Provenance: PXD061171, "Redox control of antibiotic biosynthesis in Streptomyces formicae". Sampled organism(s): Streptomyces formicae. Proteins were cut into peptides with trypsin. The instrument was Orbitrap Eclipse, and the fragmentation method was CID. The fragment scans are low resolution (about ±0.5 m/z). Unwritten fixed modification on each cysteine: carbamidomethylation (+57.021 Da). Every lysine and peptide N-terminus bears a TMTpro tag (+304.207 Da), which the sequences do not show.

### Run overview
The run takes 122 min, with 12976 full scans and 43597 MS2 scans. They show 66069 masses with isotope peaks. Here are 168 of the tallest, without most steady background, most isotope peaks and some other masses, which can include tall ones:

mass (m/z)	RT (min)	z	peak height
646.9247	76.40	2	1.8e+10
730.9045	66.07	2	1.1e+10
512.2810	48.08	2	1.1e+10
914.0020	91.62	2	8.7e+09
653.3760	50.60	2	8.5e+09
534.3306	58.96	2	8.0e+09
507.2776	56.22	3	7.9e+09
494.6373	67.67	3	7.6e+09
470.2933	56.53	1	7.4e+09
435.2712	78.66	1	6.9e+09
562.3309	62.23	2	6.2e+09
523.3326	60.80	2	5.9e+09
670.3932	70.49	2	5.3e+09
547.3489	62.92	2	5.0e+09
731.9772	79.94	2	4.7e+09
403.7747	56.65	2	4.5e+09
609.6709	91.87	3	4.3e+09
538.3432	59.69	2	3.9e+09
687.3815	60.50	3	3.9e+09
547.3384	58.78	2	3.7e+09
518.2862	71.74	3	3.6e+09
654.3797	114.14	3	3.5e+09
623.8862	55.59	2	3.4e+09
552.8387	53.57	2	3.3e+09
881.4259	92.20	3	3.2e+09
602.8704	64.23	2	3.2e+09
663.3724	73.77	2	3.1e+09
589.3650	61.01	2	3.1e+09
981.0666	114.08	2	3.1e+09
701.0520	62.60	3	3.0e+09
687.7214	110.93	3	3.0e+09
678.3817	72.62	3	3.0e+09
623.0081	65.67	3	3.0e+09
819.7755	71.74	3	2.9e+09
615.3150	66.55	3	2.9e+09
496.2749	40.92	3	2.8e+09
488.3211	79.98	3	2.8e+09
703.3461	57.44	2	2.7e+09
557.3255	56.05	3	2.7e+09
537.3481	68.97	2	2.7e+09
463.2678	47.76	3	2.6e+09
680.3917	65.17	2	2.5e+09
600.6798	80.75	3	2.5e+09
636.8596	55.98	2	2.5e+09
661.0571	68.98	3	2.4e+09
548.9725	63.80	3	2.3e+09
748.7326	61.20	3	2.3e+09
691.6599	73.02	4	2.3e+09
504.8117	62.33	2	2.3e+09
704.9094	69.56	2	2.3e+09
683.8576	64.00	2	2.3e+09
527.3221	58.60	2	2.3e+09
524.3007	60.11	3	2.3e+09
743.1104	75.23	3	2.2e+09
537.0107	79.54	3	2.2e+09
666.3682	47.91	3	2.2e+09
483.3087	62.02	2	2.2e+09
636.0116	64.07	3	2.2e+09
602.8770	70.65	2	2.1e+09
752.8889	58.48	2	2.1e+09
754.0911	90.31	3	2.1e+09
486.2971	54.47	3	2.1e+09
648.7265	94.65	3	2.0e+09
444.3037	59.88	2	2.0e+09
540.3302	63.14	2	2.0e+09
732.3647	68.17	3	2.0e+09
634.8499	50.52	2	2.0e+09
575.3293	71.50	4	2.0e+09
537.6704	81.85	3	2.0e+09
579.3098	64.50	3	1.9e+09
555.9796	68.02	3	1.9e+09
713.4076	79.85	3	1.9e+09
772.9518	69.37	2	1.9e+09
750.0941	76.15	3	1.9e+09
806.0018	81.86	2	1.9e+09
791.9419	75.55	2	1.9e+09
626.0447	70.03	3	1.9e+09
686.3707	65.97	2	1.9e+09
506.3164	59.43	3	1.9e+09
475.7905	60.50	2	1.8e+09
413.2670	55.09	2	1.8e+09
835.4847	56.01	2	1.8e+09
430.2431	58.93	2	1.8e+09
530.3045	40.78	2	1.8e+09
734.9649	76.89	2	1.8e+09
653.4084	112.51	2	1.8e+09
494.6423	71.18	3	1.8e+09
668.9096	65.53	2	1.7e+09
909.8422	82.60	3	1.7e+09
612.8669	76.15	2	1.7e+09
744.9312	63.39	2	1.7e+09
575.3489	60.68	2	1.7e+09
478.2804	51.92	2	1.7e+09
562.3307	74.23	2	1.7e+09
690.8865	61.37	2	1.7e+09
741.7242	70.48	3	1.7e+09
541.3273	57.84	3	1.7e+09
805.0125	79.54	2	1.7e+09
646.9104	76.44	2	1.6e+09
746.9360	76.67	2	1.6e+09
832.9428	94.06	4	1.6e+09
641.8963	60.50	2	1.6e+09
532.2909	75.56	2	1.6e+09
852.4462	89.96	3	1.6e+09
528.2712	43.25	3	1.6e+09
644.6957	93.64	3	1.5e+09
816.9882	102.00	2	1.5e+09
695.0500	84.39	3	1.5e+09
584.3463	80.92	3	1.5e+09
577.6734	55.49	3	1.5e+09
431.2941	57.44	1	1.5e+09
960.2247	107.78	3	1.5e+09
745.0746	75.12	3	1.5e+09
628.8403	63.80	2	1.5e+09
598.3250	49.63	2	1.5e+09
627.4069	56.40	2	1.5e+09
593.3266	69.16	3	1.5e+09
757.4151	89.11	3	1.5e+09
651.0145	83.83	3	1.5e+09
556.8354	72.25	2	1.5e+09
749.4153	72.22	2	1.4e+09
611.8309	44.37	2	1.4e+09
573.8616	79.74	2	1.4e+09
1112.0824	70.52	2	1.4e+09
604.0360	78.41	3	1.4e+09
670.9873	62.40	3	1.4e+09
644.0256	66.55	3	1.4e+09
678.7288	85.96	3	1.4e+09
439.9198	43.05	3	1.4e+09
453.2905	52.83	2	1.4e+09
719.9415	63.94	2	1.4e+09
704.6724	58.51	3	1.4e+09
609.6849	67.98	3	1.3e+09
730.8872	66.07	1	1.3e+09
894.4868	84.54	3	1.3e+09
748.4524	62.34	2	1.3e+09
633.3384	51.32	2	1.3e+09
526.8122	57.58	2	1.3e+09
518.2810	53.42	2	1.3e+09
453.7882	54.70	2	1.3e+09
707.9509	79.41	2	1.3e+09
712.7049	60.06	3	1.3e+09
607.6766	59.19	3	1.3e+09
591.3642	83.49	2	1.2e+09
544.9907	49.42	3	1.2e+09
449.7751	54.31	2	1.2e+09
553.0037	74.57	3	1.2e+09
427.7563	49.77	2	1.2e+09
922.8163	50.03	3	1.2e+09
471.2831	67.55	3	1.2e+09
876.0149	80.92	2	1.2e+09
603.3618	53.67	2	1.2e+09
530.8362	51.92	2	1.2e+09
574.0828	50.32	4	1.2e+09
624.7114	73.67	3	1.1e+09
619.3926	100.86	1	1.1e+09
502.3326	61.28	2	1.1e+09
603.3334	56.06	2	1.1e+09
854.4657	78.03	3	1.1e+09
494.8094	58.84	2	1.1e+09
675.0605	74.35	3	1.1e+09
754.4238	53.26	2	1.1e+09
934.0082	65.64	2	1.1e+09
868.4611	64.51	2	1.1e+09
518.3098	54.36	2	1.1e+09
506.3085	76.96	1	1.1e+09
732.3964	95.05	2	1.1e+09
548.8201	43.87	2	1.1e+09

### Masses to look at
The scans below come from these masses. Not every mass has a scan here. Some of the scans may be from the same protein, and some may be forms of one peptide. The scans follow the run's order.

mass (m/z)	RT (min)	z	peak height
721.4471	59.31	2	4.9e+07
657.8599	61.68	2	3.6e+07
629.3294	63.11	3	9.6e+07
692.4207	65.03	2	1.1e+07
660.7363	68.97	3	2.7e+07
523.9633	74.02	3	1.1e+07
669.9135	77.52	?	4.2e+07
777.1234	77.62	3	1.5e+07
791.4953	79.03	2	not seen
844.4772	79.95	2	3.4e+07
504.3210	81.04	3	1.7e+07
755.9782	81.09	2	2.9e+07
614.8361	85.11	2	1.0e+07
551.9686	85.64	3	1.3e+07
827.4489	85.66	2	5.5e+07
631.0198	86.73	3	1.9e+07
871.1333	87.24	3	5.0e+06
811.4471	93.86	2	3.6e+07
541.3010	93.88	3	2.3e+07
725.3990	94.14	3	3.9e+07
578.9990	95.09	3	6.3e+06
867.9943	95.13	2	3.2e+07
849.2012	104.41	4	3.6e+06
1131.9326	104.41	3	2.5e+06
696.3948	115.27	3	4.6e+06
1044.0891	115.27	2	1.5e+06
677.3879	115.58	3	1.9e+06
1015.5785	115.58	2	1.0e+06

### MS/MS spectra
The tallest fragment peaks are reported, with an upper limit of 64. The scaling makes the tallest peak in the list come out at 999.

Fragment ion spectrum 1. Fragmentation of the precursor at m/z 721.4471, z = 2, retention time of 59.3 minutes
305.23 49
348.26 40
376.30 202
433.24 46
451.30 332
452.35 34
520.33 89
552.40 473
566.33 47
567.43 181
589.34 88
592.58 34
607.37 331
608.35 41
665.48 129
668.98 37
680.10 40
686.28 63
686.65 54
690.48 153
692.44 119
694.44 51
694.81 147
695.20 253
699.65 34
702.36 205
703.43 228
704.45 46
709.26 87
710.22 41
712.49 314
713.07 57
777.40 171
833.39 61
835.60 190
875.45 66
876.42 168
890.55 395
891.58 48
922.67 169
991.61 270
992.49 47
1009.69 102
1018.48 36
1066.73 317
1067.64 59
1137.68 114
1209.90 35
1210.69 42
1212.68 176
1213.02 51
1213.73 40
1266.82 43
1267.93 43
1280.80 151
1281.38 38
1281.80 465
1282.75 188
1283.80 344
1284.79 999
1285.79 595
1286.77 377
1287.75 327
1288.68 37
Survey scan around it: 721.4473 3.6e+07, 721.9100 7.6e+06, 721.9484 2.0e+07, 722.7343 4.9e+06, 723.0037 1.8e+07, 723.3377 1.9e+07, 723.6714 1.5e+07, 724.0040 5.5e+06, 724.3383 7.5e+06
Annotation:
348.26	a1
376.30	b1
451.30	y1
452.35	y1 isotope
520.33	b3
552.40	y2
589.34	b4-H2O
607.37	b4
608.35	b4 isotope
665.48	y3
692.44	a5
702.36	b5-H2O
712.49	precursor-H2O++
777.40	b6
835.60	y5
890.55	b7
891.58	b7 isotope
922.67	y6
991.61	b8
992.49	b8 isotope
1009.69	y7
1066.73	y8
1067.64	y8 isotope
Shortlist:
1. AGSSIGITK - 99%
Source protein: D-alanine--D-alanine ligase (ddl, A0A291QGW7)

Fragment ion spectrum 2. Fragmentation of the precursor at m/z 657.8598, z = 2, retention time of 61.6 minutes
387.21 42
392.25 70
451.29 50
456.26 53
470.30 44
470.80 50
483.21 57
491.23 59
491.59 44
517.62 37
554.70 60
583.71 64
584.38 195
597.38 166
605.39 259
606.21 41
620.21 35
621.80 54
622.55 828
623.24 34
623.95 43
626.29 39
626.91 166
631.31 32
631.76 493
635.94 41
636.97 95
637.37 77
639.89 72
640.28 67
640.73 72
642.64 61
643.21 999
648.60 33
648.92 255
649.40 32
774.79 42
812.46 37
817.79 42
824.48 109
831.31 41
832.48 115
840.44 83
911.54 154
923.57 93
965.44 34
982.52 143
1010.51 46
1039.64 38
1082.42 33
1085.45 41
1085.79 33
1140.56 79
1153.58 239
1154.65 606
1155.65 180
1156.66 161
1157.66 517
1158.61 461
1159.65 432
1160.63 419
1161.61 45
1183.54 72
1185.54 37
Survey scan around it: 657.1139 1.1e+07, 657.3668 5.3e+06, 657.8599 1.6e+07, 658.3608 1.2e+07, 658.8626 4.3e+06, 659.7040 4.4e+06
Annotation:
387.21	y4-NH3
392.25	b1
491.23	b2
648.92	precursor-H2O++
812.46	a4
824.48	y7
840.44	b4
911.54	b5
923.57	y8
982.52	b6
1039.64	b7
1140.56	b8
Shortlist:
1. SVYWAAGTR - 99%
Source protein: High-affinity leucine-specific transport system, periplasmic binding protein LivK (KY5_7736, A0A291QMN8)

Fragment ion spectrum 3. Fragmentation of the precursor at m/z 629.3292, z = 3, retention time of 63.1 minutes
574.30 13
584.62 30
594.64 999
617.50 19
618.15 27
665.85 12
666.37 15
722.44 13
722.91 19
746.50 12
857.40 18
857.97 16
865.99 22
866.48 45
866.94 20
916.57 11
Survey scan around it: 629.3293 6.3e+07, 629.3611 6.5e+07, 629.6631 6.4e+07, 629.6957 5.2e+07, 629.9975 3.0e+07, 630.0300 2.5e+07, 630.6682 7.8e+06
Annotation:
584.62	b8++
865.99	b13++
Shortlist:
1. EALQLGHNYIGTEH - 90%
Source protein: ATP-dependent Clp protease ATP-binding subunit (J4032_02715, A0ABY3WDC2)

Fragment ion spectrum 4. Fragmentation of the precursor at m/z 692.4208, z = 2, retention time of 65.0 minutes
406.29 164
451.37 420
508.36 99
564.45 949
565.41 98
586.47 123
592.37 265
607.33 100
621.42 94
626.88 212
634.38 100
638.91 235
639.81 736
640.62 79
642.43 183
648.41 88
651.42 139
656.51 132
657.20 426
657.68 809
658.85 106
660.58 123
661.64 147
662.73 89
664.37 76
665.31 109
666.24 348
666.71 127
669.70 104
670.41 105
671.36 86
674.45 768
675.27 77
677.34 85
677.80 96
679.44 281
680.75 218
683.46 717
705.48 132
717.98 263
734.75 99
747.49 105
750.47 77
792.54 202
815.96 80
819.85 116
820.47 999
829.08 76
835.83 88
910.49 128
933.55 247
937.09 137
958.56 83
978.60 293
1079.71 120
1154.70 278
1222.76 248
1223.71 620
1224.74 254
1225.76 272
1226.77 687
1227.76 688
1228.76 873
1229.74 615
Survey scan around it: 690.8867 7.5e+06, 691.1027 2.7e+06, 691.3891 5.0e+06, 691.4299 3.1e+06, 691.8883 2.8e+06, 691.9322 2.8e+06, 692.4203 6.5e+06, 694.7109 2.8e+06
Annotation:
406.29	b1
451.37	y1
564.45	y2
565.41	y2 isotope
592.37	b3
679.44	y3
683.46	precursor-H2O++
705.48	b4
792.54	y4
820.47	b5
933.55	b6
978.60	y6
Shortlist:
1. TGELDLK - 90%
Source protein: Alpha-N-acetylglucosaminidase (KY5_6565c, A0A291QJF1)

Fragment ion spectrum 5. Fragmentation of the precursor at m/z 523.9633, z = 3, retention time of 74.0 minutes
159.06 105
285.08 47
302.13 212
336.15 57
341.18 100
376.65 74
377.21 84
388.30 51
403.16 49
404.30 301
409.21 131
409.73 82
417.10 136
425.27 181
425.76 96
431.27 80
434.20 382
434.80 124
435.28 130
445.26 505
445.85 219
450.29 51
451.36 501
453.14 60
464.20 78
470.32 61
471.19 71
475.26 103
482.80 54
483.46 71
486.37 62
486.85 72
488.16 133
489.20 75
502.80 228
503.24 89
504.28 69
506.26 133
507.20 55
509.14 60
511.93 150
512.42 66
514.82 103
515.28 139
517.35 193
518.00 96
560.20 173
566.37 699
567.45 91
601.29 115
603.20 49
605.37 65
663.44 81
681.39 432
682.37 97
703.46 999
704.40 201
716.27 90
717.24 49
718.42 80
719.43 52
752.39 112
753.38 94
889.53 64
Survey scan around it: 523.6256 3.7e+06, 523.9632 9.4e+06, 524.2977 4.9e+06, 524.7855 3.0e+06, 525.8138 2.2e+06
Annotation:
159.06	Imm-W
341.18	y3++
404.30	b1
425.27	y4-H2O++
434.20	y4++
445.26	b5++
451.36	y1
502.80	b6++
517.35	b2
518.00	precursor-H2O+++
560.20	b7++
566.37	y2
567.45	y2 isotope
681.39	y3
682.37	y3 isotope
703.46	b4
704.40	b4 isotope
889.53	b5
Shortlist:
1. VIGEWDDK - 99%
Source protein: Lipoprotein (KY5_3470c, A0A291QAA1)

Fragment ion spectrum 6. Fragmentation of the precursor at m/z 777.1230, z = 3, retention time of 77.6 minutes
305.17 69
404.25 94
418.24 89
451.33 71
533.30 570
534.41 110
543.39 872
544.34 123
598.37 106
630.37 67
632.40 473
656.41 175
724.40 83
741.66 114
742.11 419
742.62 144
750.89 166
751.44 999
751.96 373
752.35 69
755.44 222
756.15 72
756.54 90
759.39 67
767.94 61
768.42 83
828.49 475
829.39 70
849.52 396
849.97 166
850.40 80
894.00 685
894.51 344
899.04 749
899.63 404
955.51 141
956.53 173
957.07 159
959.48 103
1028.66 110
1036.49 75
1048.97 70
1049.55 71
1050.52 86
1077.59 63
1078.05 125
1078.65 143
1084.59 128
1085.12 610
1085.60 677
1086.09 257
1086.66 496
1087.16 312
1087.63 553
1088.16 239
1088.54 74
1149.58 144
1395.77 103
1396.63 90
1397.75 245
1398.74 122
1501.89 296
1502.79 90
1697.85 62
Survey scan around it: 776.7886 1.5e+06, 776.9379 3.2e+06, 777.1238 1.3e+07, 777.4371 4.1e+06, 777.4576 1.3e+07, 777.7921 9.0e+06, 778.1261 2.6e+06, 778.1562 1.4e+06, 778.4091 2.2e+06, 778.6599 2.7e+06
Annotation:
418.24	b1
533.30	b2
534.41	b2 isotope
543.39	y5
544.34	y5 isotope
632.40	b3
742.62	y11-H2O++
751.44	y11++
755.44	y7
828.49	b5
829.39	b5 isotope
849.52	y13++
894.00	b11++
899.04	y14++
956.53	y15++
1028.66	b14++
1078.05	b15++
1501.89	y11
1502.79	y11 isotope
1697.85	y13
Shortlist:
1. LDVPVPGCKPDGVLVR - 99%
Source protein: Myo-inositol 2-dehydrogenase (KY5_0161c, A0A291Q0G0)

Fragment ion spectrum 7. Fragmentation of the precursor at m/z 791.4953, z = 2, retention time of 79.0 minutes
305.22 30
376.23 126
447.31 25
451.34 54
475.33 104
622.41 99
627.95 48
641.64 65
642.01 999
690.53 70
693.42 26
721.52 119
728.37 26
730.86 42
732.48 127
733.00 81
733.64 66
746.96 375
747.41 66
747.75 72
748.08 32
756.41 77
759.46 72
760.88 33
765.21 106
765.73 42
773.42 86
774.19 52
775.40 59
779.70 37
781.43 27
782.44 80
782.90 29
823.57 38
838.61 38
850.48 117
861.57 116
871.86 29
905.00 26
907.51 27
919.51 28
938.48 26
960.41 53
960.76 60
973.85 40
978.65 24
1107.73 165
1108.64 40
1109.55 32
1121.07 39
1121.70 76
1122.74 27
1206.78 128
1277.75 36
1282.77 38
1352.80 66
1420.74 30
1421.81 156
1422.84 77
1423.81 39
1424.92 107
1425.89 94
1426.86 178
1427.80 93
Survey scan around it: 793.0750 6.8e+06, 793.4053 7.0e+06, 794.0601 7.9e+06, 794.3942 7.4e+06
Annotation:
376.23	b1
447.31	a2
475.33	b2
622.41	b3
642.01	b6++
721.52	b4
732.48	y4
746.96	b8++
850.48	b5
861.57	y5
960.76	y6
1107.73	y7
1108.64	y7 isotope
1206.78	y8
1282.77	b6
Shortlist:
1. AVFVEKPLA - 99%
Source protein: Myo-inositol 2-dehydrogenase (KY5_0161c, A0A291Q0G0)

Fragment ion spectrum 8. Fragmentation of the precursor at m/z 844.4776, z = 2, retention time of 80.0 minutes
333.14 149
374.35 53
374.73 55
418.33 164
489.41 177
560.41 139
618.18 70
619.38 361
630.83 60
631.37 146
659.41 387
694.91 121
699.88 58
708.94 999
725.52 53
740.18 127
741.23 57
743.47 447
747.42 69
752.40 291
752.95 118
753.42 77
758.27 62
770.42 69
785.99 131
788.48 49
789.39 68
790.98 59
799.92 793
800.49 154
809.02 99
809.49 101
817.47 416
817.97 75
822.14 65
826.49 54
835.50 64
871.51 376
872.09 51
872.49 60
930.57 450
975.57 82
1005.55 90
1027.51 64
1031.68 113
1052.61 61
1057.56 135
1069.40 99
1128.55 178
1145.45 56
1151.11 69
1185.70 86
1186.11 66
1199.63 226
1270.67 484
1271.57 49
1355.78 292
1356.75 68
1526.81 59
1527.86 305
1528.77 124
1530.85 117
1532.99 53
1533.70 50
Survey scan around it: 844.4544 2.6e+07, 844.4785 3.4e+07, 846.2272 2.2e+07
Annotation:
333.14	y3
418.33	b1
489.41	b2
560.41	b3
631.37	b4
800.49	b5-NH3
817.47	b5
835.50	precursor-H2O++
871.51	y9
1052.61	b8-H2O
1057.56	y10
1128.55	y11
1199.63	y12
1270.67	y13
1271.57	y13 isotope
1355.78	b11
1356.75	b11 isotope
Shortlist:
1. IAAAWPGVAVDGTR - 99%
Source protein: High-affinity leucine-specific transport system, periplasmic binding protein LivK (KY5_7736, A0A291QMN8)

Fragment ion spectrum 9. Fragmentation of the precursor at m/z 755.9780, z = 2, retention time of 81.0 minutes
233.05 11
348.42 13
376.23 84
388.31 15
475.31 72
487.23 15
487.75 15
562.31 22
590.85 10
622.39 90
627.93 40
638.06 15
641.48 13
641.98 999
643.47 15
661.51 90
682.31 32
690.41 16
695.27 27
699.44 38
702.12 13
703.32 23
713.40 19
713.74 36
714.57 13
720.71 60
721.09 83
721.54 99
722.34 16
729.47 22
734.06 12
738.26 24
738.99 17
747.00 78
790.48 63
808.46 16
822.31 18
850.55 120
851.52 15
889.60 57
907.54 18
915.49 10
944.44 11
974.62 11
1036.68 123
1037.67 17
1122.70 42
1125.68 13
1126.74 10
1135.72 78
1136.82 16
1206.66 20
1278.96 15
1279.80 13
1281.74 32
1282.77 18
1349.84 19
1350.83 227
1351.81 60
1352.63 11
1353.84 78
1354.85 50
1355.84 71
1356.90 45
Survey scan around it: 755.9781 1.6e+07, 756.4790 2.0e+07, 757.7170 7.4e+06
Against scan 7, the neutral mass is about 71.03 Da lighter. The peaks in common include that scan's b1, b2, b3, b4, b5 and b6++. Shifted by that mass: that scan's y4 to 661.51 (y3 here), y5 to 790.48 (y4 here), y6 to 889.60 (y5 here), y7 to 1036.68 (y6 here), y8 to 1135.72 (y7 here).
Annotation:
376.23	b1
475.31	b2
622.39	b3
641.98	b6++
661.51	y3
703.32	b4-H2O
721.54	b4
747.00	precursor-H2O++
790.48	y4
850.55	b5
851.52	b5 isotope
889.60	y5
1036.68	y6
1037.67	y6 isotope
1135.72	y7
1136.82	y7 isotope
Shortlist:
1. AVFVEKPL - 99%
Source protein: Myo-inositol 2-dehydrogenase (KY5_0161c, A0A291Q0G0)

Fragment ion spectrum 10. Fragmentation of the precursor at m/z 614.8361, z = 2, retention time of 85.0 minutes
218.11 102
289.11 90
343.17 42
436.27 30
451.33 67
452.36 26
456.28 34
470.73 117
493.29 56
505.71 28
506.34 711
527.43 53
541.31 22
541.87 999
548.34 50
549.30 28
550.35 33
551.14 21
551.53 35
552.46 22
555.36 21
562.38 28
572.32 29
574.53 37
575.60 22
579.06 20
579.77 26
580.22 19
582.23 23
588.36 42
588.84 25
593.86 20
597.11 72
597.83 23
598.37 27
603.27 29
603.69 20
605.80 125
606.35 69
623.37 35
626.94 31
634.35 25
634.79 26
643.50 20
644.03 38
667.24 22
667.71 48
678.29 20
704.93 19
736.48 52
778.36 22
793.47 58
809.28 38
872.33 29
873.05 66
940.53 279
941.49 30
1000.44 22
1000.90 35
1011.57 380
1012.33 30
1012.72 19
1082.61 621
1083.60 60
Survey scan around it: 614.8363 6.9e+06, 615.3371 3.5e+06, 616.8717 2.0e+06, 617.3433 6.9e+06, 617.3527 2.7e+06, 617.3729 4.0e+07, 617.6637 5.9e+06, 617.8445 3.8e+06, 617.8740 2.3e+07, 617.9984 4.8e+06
Annotation:
218.11	y2
289.11	y3
436.27	y4
493.29	y5
588.36	y6-H2O
605.80	precursor-H2O++
623.37	b3
736.48	b4
793.47	b5
940.53	b6
941.49	b6 isotope
1011.57	b7
1082.61	b8
1083.60	b8 isotope
Shortlist:
1. GFNLGFAAQ - 99%
Source protein: ATP-dependent Clp protease ATP-binding subunit (J4032_02715, A0ABY3WDC2)

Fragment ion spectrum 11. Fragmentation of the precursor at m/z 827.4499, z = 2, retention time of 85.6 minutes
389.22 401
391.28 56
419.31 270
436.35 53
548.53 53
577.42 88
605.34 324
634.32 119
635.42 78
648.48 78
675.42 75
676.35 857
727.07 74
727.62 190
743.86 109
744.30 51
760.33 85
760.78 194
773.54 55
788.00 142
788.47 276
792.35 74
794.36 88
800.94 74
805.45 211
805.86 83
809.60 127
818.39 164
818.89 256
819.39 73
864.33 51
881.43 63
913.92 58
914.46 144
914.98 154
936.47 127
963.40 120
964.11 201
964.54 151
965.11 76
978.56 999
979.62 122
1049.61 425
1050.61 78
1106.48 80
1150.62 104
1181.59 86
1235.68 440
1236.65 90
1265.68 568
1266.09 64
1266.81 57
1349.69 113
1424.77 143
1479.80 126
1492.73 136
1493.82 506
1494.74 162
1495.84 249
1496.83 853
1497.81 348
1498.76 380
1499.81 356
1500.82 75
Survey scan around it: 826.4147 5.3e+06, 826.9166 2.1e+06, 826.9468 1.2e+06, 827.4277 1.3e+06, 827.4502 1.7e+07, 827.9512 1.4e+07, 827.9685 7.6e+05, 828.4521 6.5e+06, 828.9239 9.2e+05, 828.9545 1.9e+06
Annotation:
389.22	y3
391.28	a1
419.31	b1
577.42	a2
605.34	y5 or b2
648.48	a3
676.35	b3
773.54	b4
818.39	precursor-H2O++
881.43	y7
936.47	b5
978.56	y8
979.62	y8 isotope
1049.61	y9
1050.61	y9 isotope
1150.62	b7
1235.68	y10
1236.65	y10 isotope
1265.68	b8
1349.69	b9-NH3
1479.80	b10
Shortlist:
1. NWAPYLTDTLR - 99%
Source protein: Coproporphyrin III ferrochelatase (cpfC, A0A291QHL4)

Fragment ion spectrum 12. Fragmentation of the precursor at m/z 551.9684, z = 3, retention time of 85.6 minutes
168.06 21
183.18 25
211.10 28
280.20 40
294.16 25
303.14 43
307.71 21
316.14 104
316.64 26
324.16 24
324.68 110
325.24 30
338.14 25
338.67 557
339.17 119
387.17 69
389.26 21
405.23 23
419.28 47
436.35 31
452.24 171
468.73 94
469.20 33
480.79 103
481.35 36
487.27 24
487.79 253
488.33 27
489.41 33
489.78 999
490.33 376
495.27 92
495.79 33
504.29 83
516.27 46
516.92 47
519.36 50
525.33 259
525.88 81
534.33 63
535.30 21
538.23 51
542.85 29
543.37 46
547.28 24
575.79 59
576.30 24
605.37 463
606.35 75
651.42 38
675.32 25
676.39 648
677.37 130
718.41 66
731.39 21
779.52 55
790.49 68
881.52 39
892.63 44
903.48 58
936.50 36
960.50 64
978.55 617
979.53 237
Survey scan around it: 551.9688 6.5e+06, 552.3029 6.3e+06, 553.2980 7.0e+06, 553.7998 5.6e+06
The same neutral mass as scan 11, at another charge and at about the same time. Shared peaks include scan 11's b1, b3, b5, y3, y7 and y8.
Annotation:
338.67	b3++
389.26	y3
419.28	b1
468.73	b5++
480.79	y8-H2O++
487.27	y4-NH3
489.78	y8++
504.29	y4
525.33	y9++ or b6++
575.79	b7++
605.37	y5 or b2
676.39	b3
677.37	b3 isotope
718.41	y6
881.52	y7
936.50	b5
960.50	y8-H2O
978.55	y8
979.53	y8 isotope
Shortlist:
1. NWAPYLTDTLR - 99%
Source protein: Coproporphyrin III ferrochelatase (cpfC, A0A291QHL4)

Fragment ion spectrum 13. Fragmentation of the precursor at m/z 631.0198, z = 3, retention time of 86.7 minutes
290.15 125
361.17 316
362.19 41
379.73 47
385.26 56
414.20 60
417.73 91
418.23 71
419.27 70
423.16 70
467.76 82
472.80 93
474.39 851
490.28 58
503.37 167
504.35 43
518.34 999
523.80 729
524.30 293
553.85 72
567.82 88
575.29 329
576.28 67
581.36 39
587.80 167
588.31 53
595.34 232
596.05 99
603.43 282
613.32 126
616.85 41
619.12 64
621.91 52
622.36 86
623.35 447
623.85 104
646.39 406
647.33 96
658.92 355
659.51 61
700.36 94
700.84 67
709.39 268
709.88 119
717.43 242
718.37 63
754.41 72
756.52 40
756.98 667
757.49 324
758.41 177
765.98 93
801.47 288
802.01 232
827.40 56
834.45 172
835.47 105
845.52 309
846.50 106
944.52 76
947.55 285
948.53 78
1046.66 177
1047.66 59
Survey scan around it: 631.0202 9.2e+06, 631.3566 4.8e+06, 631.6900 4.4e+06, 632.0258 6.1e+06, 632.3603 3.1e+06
Annotation:
290.15	y2
361.17	y3
362.19	y3 isotope
414.20	y8-H2O++
418.23	b1
423.16	y8++
472.80	y9++
474.39	y4
523.80	b7++
575.29	y5
576.28	y5 isotope
587.80	b8++
623.35	b9++
646.39	y6
647.33	y6 isotope
658.92	b10++
700.36	y7-NH3 or b11-H2O++
709.39	b11++
717.43	y7
718.37	y7 isotope
756.98	b12-H2O++
765.98	b12++
801.47	b13++
834.45	b5
835.47	b5 isotope
845.52	y8
846.50	y8 isotope
944.52	y9
947.55	b6
948.53	b6 isotope
1046.66	b7
1047.66	b7 isotope
Shortlist:
1. ITDEALVQAATLADR - 99%
Source protein: ATP-dependent Clp protease ATP-binding subunit (J4032_02715, A0ABY3WDC2)

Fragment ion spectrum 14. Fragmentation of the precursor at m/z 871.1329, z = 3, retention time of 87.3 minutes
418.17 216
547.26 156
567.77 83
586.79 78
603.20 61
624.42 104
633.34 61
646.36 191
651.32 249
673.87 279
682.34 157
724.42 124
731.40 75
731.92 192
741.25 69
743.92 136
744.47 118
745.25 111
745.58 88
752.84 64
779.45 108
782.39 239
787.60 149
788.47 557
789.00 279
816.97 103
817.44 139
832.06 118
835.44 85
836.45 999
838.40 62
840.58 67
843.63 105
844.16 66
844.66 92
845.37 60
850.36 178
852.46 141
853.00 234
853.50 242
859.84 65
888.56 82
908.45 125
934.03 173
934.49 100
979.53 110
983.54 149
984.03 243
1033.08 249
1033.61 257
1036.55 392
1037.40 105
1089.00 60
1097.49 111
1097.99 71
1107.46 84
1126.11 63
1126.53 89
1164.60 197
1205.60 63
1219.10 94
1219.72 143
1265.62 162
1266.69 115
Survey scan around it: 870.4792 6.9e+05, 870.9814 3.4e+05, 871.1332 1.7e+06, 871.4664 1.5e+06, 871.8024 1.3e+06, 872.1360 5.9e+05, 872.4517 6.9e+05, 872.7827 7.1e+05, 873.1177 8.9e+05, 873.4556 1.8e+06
Annotation:
418.17	y3
547.26	y4
624.42	y12-H2O++ or b11++
633.34	y12++
646.36	y5
673.87	b12++ or y13-H2O++
724.42	b13++
743.92	b14-H2O++
752.84	b14++
779.45	b15-H2O++
787.60	b5
788.47	b15++
817.44	b16++
843.63	b17-H2O++
852.46	b17++
888.56	b6
908.45	y7
934.03	b18++
979.53	y8
984.03	b19++
1033.08	b20++
1036.55	y9
1037.40	y9 isotope
1107.46	y10
1126.11	b22++
1164.60	y11
1219.10	b23++
1265.62	y12
1266.69	y12 isotope
Shortlist:
1. ALNIATSGTGGVTGAGAYVVEGWR - 99%
Source protein: Hydrolase (KY5_8030, A0A291QN98)

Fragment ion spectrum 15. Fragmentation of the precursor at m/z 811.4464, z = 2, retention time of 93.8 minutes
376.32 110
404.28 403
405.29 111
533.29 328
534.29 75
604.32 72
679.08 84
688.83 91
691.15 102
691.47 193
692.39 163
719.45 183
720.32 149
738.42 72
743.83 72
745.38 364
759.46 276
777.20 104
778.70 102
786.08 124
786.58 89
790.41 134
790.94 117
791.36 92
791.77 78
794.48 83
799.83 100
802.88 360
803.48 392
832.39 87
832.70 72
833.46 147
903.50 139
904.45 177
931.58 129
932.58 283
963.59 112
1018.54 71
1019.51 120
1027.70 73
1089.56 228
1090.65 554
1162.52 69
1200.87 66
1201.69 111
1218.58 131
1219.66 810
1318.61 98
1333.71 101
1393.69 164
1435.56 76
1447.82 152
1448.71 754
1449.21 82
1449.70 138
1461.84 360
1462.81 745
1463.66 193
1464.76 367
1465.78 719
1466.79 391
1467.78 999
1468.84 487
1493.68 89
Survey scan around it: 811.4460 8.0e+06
Annotation:
376.32	a1
404.28	b1 or y3
533.29	b2
534.29	b2 isotope
604.32	y5
691.47	a3 or y6
719.45	b3
790.41	y7
802.88	precursor-H2O++
832.39	b4
903.50	y8
931.58	b5
1018.54	b6
1089.56	y9
1200.87	b8-H2O
1201.69	y10-NH3 or b8-NH3
1218.58	y10
1447.82	b10
Shortlist:
1. VEWLVSSLNDR - 99%
Source protein: N-acetyltransferase domain-containing protein (KY5_5662, A0A291QFW7)

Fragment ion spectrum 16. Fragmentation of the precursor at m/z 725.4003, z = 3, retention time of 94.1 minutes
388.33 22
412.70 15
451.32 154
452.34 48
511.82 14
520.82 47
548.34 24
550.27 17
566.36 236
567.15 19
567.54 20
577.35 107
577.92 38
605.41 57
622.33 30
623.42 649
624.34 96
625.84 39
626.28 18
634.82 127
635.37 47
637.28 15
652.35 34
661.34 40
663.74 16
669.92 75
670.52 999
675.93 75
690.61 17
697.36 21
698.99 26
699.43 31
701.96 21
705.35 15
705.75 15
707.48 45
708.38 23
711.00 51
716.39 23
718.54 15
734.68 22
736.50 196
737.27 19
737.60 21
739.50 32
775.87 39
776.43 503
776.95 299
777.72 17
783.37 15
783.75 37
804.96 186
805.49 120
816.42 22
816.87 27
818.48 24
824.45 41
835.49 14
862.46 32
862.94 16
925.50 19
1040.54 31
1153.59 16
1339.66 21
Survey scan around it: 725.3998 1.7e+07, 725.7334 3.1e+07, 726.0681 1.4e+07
Annotation:
451.32	y1
452.34	b1
520.82	b7++
548.34	y2-H2O
566.36	y2
577.35	b8++
605.41	y3-H2O
623.42	y3
624.34	y3 isotope
634.82	b9++
652.35	b3
661.34	b10-H2O++
670.52	b10++
675.93	y10++
711.00	b11-H2O++
736.50	y4
776.43	b12++
804.96	b13++
818.48	y5-NH3
824.45	b5
925.50	b6
1040.54	b7
1153.59	b8
1339.66	b10
Shortlist:
1. FAEATTDLDAVLGDK - 99%
Source protein: Myo-inositol 2-dehydrogenase (KY5_0161c, A0A291Q0G0)

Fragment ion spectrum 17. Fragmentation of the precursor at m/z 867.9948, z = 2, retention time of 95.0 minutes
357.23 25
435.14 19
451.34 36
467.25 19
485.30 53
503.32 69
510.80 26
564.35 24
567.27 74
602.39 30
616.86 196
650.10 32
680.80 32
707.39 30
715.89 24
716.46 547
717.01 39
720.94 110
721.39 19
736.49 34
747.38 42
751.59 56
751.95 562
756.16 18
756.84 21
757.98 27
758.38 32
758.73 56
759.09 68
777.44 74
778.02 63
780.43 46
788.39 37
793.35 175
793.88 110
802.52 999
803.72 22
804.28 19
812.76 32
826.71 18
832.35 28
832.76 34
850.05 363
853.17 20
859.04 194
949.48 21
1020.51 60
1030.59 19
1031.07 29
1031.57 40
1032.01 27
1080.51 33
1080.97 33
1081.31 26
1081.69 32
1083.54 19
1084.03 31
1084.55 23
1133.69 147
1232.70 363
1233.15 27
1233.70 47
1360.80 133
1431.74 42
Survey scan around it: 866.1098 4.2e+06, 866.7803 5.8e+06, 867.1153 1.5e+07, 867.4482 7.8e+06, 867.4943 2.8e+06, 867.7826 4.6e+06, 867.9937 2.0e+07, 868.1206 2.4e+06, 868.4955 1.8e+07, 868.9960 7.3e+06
Annotation:
357.23	y4-H2O
485.30	y5-H2O
503.32	y5
602.39	y6
802.52	b5-H2O
803.72	b5-H2O isotope
859.04	precursor-H2O++
949.48	b6
1020.51	b7
1030.59	y10
1133.69	b8
1232.70	b9
1360.80	b10
1431.74	b11
Shortlist:
1. VSITDEALVQAATL - 99%
Source protein: ATP-dependent Clp protease ATP-binding subunit (J4032_02715, A0ABY3WDC2)

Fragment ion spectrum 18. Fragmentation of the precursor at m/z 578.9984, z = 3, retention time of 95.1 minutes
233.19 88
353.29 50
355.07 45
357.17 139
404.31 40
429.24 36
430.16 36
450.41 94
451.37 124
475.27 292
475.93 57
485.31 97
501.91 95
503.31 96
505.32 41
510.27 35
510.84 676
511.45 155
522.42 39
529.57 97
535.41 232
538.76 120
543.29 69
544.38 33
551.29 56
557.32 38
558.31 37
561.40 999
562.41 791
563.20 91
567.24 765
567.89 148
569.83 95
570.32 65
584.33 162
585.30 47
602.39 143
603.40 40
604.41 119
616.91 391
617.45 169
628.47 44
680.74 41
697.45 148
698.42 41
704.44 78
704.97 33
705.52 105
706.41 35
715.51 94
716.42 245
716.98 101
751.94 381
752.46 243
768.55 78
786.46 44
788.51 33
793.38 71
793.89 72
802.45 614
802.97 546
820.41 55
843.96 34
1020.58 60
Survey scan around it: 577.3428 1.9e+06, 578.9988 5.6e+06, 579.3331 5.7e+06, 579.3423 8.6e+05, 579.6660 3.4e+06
Same neutral mass as scan 17, at another charge and at about the same time. The peaks in common include scan 17's b7, y5 and y6.
Annotation:
233.19	y2
357.17	y4-H2O
404.31	b1
485.31	y5-H2O
501.91	b7-H2O++
503.31	y5
510.84	b7++
567.24	b8++
584.33	y6-H2O
602.39	y6
603.40	y6 isotope
604.41	b3
616.91	b9++
697.45	y7-H2O
698.42	y7-H2O isotope
705.52	b4
706.41	b4 isotope
715.51	y7
716.42	b11++
751.94	b12++
786.46	y8
802.45	b13++
820.41	b5
1020.58	b7
Shortlist:
1. VSITDEALVQAATL - 99%
Source protein: ATP-dependent Clp protease ATP-binding subunit (J4032_02715, A0ABY3WDC2)

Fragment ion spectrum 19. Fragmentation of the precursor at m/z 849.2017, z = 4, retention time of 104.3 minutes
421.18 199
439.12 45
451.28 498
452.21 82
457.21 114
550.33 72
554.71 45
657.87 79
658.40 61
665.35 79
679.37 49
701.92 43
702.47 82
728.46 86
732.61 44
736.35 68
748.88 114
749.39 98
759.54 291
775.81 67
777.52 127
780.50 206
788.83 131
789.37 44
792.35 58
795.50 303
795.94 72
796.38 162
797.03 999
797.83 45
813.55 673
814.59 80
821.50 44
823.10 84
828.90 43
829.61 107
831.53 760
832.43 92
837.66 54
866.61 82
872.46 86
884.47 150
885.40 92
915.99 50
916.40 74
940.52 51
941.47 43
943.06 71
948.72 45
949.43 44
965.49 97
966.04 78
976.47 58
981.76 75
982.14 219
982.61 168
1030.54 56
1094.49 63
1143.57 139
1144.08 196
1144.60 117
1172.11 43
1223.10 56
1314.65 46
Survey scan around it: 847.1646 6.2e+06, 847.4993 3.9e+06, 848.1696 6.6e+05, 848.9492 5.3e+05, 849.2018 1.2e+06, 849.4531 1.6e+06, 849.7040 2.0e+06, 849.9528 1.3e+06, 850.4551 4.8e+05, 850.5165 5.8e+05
Annotation:
451.28	y1
452.21	y1 isotope
550.33	y2
665.35	y3
780.50	y4
823.10	y13-H2O++
831.53	y13++
866.61	b13++
884.47	b5
885.40	b5 isotope
915.99	b14++
940.52	y15++
965.49	b15++
1144.08	b18++
1172.11	b19++
1314.65	b9
Shortlist:
1. LDSYTPLGYSLCGVVEQVGTGIDDVK - 90%
Source protein: Myo-inositol 2-dehydrogenase (KY5_0161c, A0A291Q0G0)

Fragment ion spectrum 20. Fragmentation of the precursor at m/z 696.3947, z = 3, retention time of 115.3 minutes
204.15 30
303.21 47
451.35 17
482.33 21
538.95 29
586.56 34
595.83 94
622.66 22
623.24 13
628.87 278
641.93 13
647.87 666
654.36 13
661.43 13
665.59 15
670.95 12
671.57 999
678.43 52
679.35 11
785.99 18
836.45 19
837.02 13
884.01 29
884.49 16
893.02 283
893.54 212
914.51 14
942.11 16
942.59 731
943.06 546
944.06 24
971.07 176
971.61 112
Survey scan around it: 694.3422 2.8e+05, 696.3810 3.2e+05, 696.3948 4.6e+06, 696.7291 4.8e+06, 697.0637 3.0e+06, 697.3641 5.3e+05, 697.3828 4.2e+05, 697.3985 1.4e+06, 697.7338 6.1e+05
Annotation:
204.15	y3
303.21	y4
482.33	b6++
538.95	b7++
884.01	b13-H2O++
893.02	b13++
942.59	b14++
971.07	b15++
Shortlist:
1. GDIILFIDELHTLVGAG - 90%
Source protein: ATP-dependent Clp protease ATP-binding subunit (J4032_02715, A0ABY3WDC2)

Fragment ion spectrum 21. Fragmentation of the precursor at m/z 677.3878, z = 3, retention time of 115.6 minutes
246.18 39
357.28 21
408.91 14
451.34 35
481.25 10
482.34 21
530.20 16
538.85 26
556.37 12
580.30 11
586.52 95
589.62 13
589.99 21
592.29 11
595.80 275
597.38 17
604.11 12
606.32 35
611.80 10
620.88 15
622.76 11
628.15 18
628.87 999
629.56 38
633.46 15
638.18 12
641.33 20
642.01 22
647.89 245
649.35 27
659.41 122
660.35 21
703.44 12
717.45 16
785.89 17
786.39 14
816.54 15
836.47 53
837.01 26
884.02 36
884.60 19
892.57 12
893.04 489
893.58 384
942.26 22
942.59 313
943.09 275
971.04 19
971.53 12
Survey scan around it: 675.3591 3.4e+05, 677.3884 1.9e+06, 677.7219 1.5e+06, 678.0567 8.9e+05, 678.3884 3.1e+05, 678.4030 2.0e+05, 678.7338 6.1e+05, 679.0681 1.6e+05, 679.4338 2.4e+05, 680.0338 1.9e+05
Relative to scan 20, this peptide measures about 57.02 Da lighter. Shared peaks include that scan's b13++ and b14++. Moved by the same mass: that scan's y4 to 246.18 (y3 here).
Annotation:
246.18	y3
836.47	b12++
884.02	b13-H2O++
893.04	b13++
942.59	b14++
Shortlist:
1. GDIILFIDELHTLVGA - 99%
Source protein: ATP-dependent Clp protease ATP-binding subunit (J4032_02715, A0ABY3WDC2)

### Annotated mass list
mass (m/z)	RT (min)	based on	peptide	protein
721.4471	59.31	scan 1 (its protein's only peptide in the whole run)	AGSSIGITK	ddl (rests on one peptide)
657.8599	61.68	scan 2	SVYWAAGTR	High-affinity leucine-specific transport system, periplasmic binding protein LivK (A0A291QMN8)
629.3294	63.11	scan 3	EALQLGHNYIGTEH	ATP-dependent Clp protease ATP-binding subunit (A0ABY3WDC2)
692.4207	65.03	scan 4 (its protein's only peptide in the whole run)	TGELDLK	Alpha-N-acetylglucosaminidase (A0A291QJF1) (rests on one peptide)
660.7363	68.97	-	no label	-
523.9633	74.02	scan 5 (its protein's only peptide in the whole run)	VIGEWDDK	Lipoprotein (A0A291QAA1) (rests on one peptide)
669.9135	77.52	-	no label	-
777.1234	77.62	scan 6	LDVPVPGCKPDGVLVR	Myo-inositol 2-dehydrogenase (A0A291Q0G0)
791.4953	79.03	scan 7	AVFVEKPLA	Myo-inositol 2-dehydrogenase (A0A291Q0G0)
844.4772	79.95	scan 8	IAAAWPGVAVDGTR	High-affinity leucine-specific transport system, periplasmic binding protein LivK (A0A291QMN8)
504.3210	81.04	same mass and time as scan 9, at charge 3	AVFVEKPL	Myo-inositol 2-dehydrogenase (A0A291Q0G0)
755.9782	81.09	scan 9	AVFVEKPL	Myo-inositol 2-dehydrogenase (A0A291Q0G0)
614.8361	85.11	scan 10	GFNLGFAAQ	ATP-dependent Clp protease ATP-binding subunit (A0ABY3WDC2)
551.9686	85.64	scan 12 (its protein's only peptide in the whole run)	NWAPYLTDTLR	cpfC (rests on one peptide)
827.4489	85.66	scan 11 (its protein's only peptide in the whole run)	NWAPYLTDTLR	cpfC (rests on one peptide)
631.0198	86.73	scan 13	ITDEALVQAATLADR	ATP-dependent Clp protease ATP-binding subunit (A0ABY3WDC2)
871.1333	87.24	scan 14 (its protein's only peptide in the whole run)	ALNIATSGTGGVTGAGAYVVEGWR	Hydrolase (A0A291QN98) (rests on one peptide)
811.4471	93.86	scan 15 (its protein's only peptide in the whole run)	VEWLVSSLNDR	N-acetyltransferase domain-containing protein (A0A291QFW7) (rests on one peptide)
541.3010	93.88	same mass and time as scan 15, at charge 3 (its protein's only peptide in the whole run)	VEWLVSSLNDR	N-acetyltransferase domain-containing protein (A0A291QFW7) (rests on one peptide)
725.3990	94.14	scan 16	FAEATTDLDAVLGDK	Myo-inositol 2-dehydrogenase (A0A291Q0G0)
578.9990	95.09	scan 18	VSITDEALVQAATL	ATP-dependent Clp protease ATP-binding subunit (A0ABY3WDC2)
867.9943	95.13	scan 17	VSITDEALVQAATL	ATP-dependent Clp protease ATP-binding subunit (A0ABY3WDC2)
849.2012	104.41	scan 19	LDSYTPLGYSLCGVVEQVGTGIDDVK	Myo-inositol 2-dehydrogenase (A0A291Q0G0)
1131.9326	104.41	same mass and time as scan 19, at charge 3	LDSYTPLGYSLCGVVEQVGTGIDDVK	Myo-inositol 2-dehydrogenase (A0A291Q0G0)
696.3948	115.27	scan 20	GDIILFIDELHTLVGAG	ATP-dependent Clp protease ATP-binding subunit (A0ABY3WDC2)
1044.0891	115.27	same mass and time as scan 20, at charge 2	GDIILFIDELHTLVGAG	ATP-dependent Clp protease ATP-binding subunit (A0ABY3WDC2)
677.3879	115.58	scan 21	GDIILFIDELHTLVGA	ATP-dependent Clp protease ATP-binding subunit (A0ABY3WDC2)
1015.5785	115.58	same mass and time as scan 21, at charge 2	GDIILFIDELHTLVGA	ATP-dependent Clp protease ATP-binding subunit (A0ABY3WDC2)

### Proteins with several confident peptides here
- Scans 2 and 8: 2 peptides of High-affinity leucine-specific transport system, periplasmic binding protein LivK (KY5_7736, A0A291QMN8). These scans cover residues 165-173 and 319-332 of its 372 residues.
- Scans 3, 10, 13, 17, 18, 20 and 21: 6 peptides of ATP-dependent Clp protease ATP-binding subunit (J4032_02715, A0ABY3WDC2). These scans cover residues 94-107, 277-293, 369-385 and 673-681 of its 843 residues.
- Scans 6, 7, 9, 16 and 19: 5 peptides of Myo-inositol 2-dehydrogenase (KY5_0161c, A0A291Q0G0). These scans cover residues 16-31, 87-112, 455-469 and 496-504 of its 728 residues.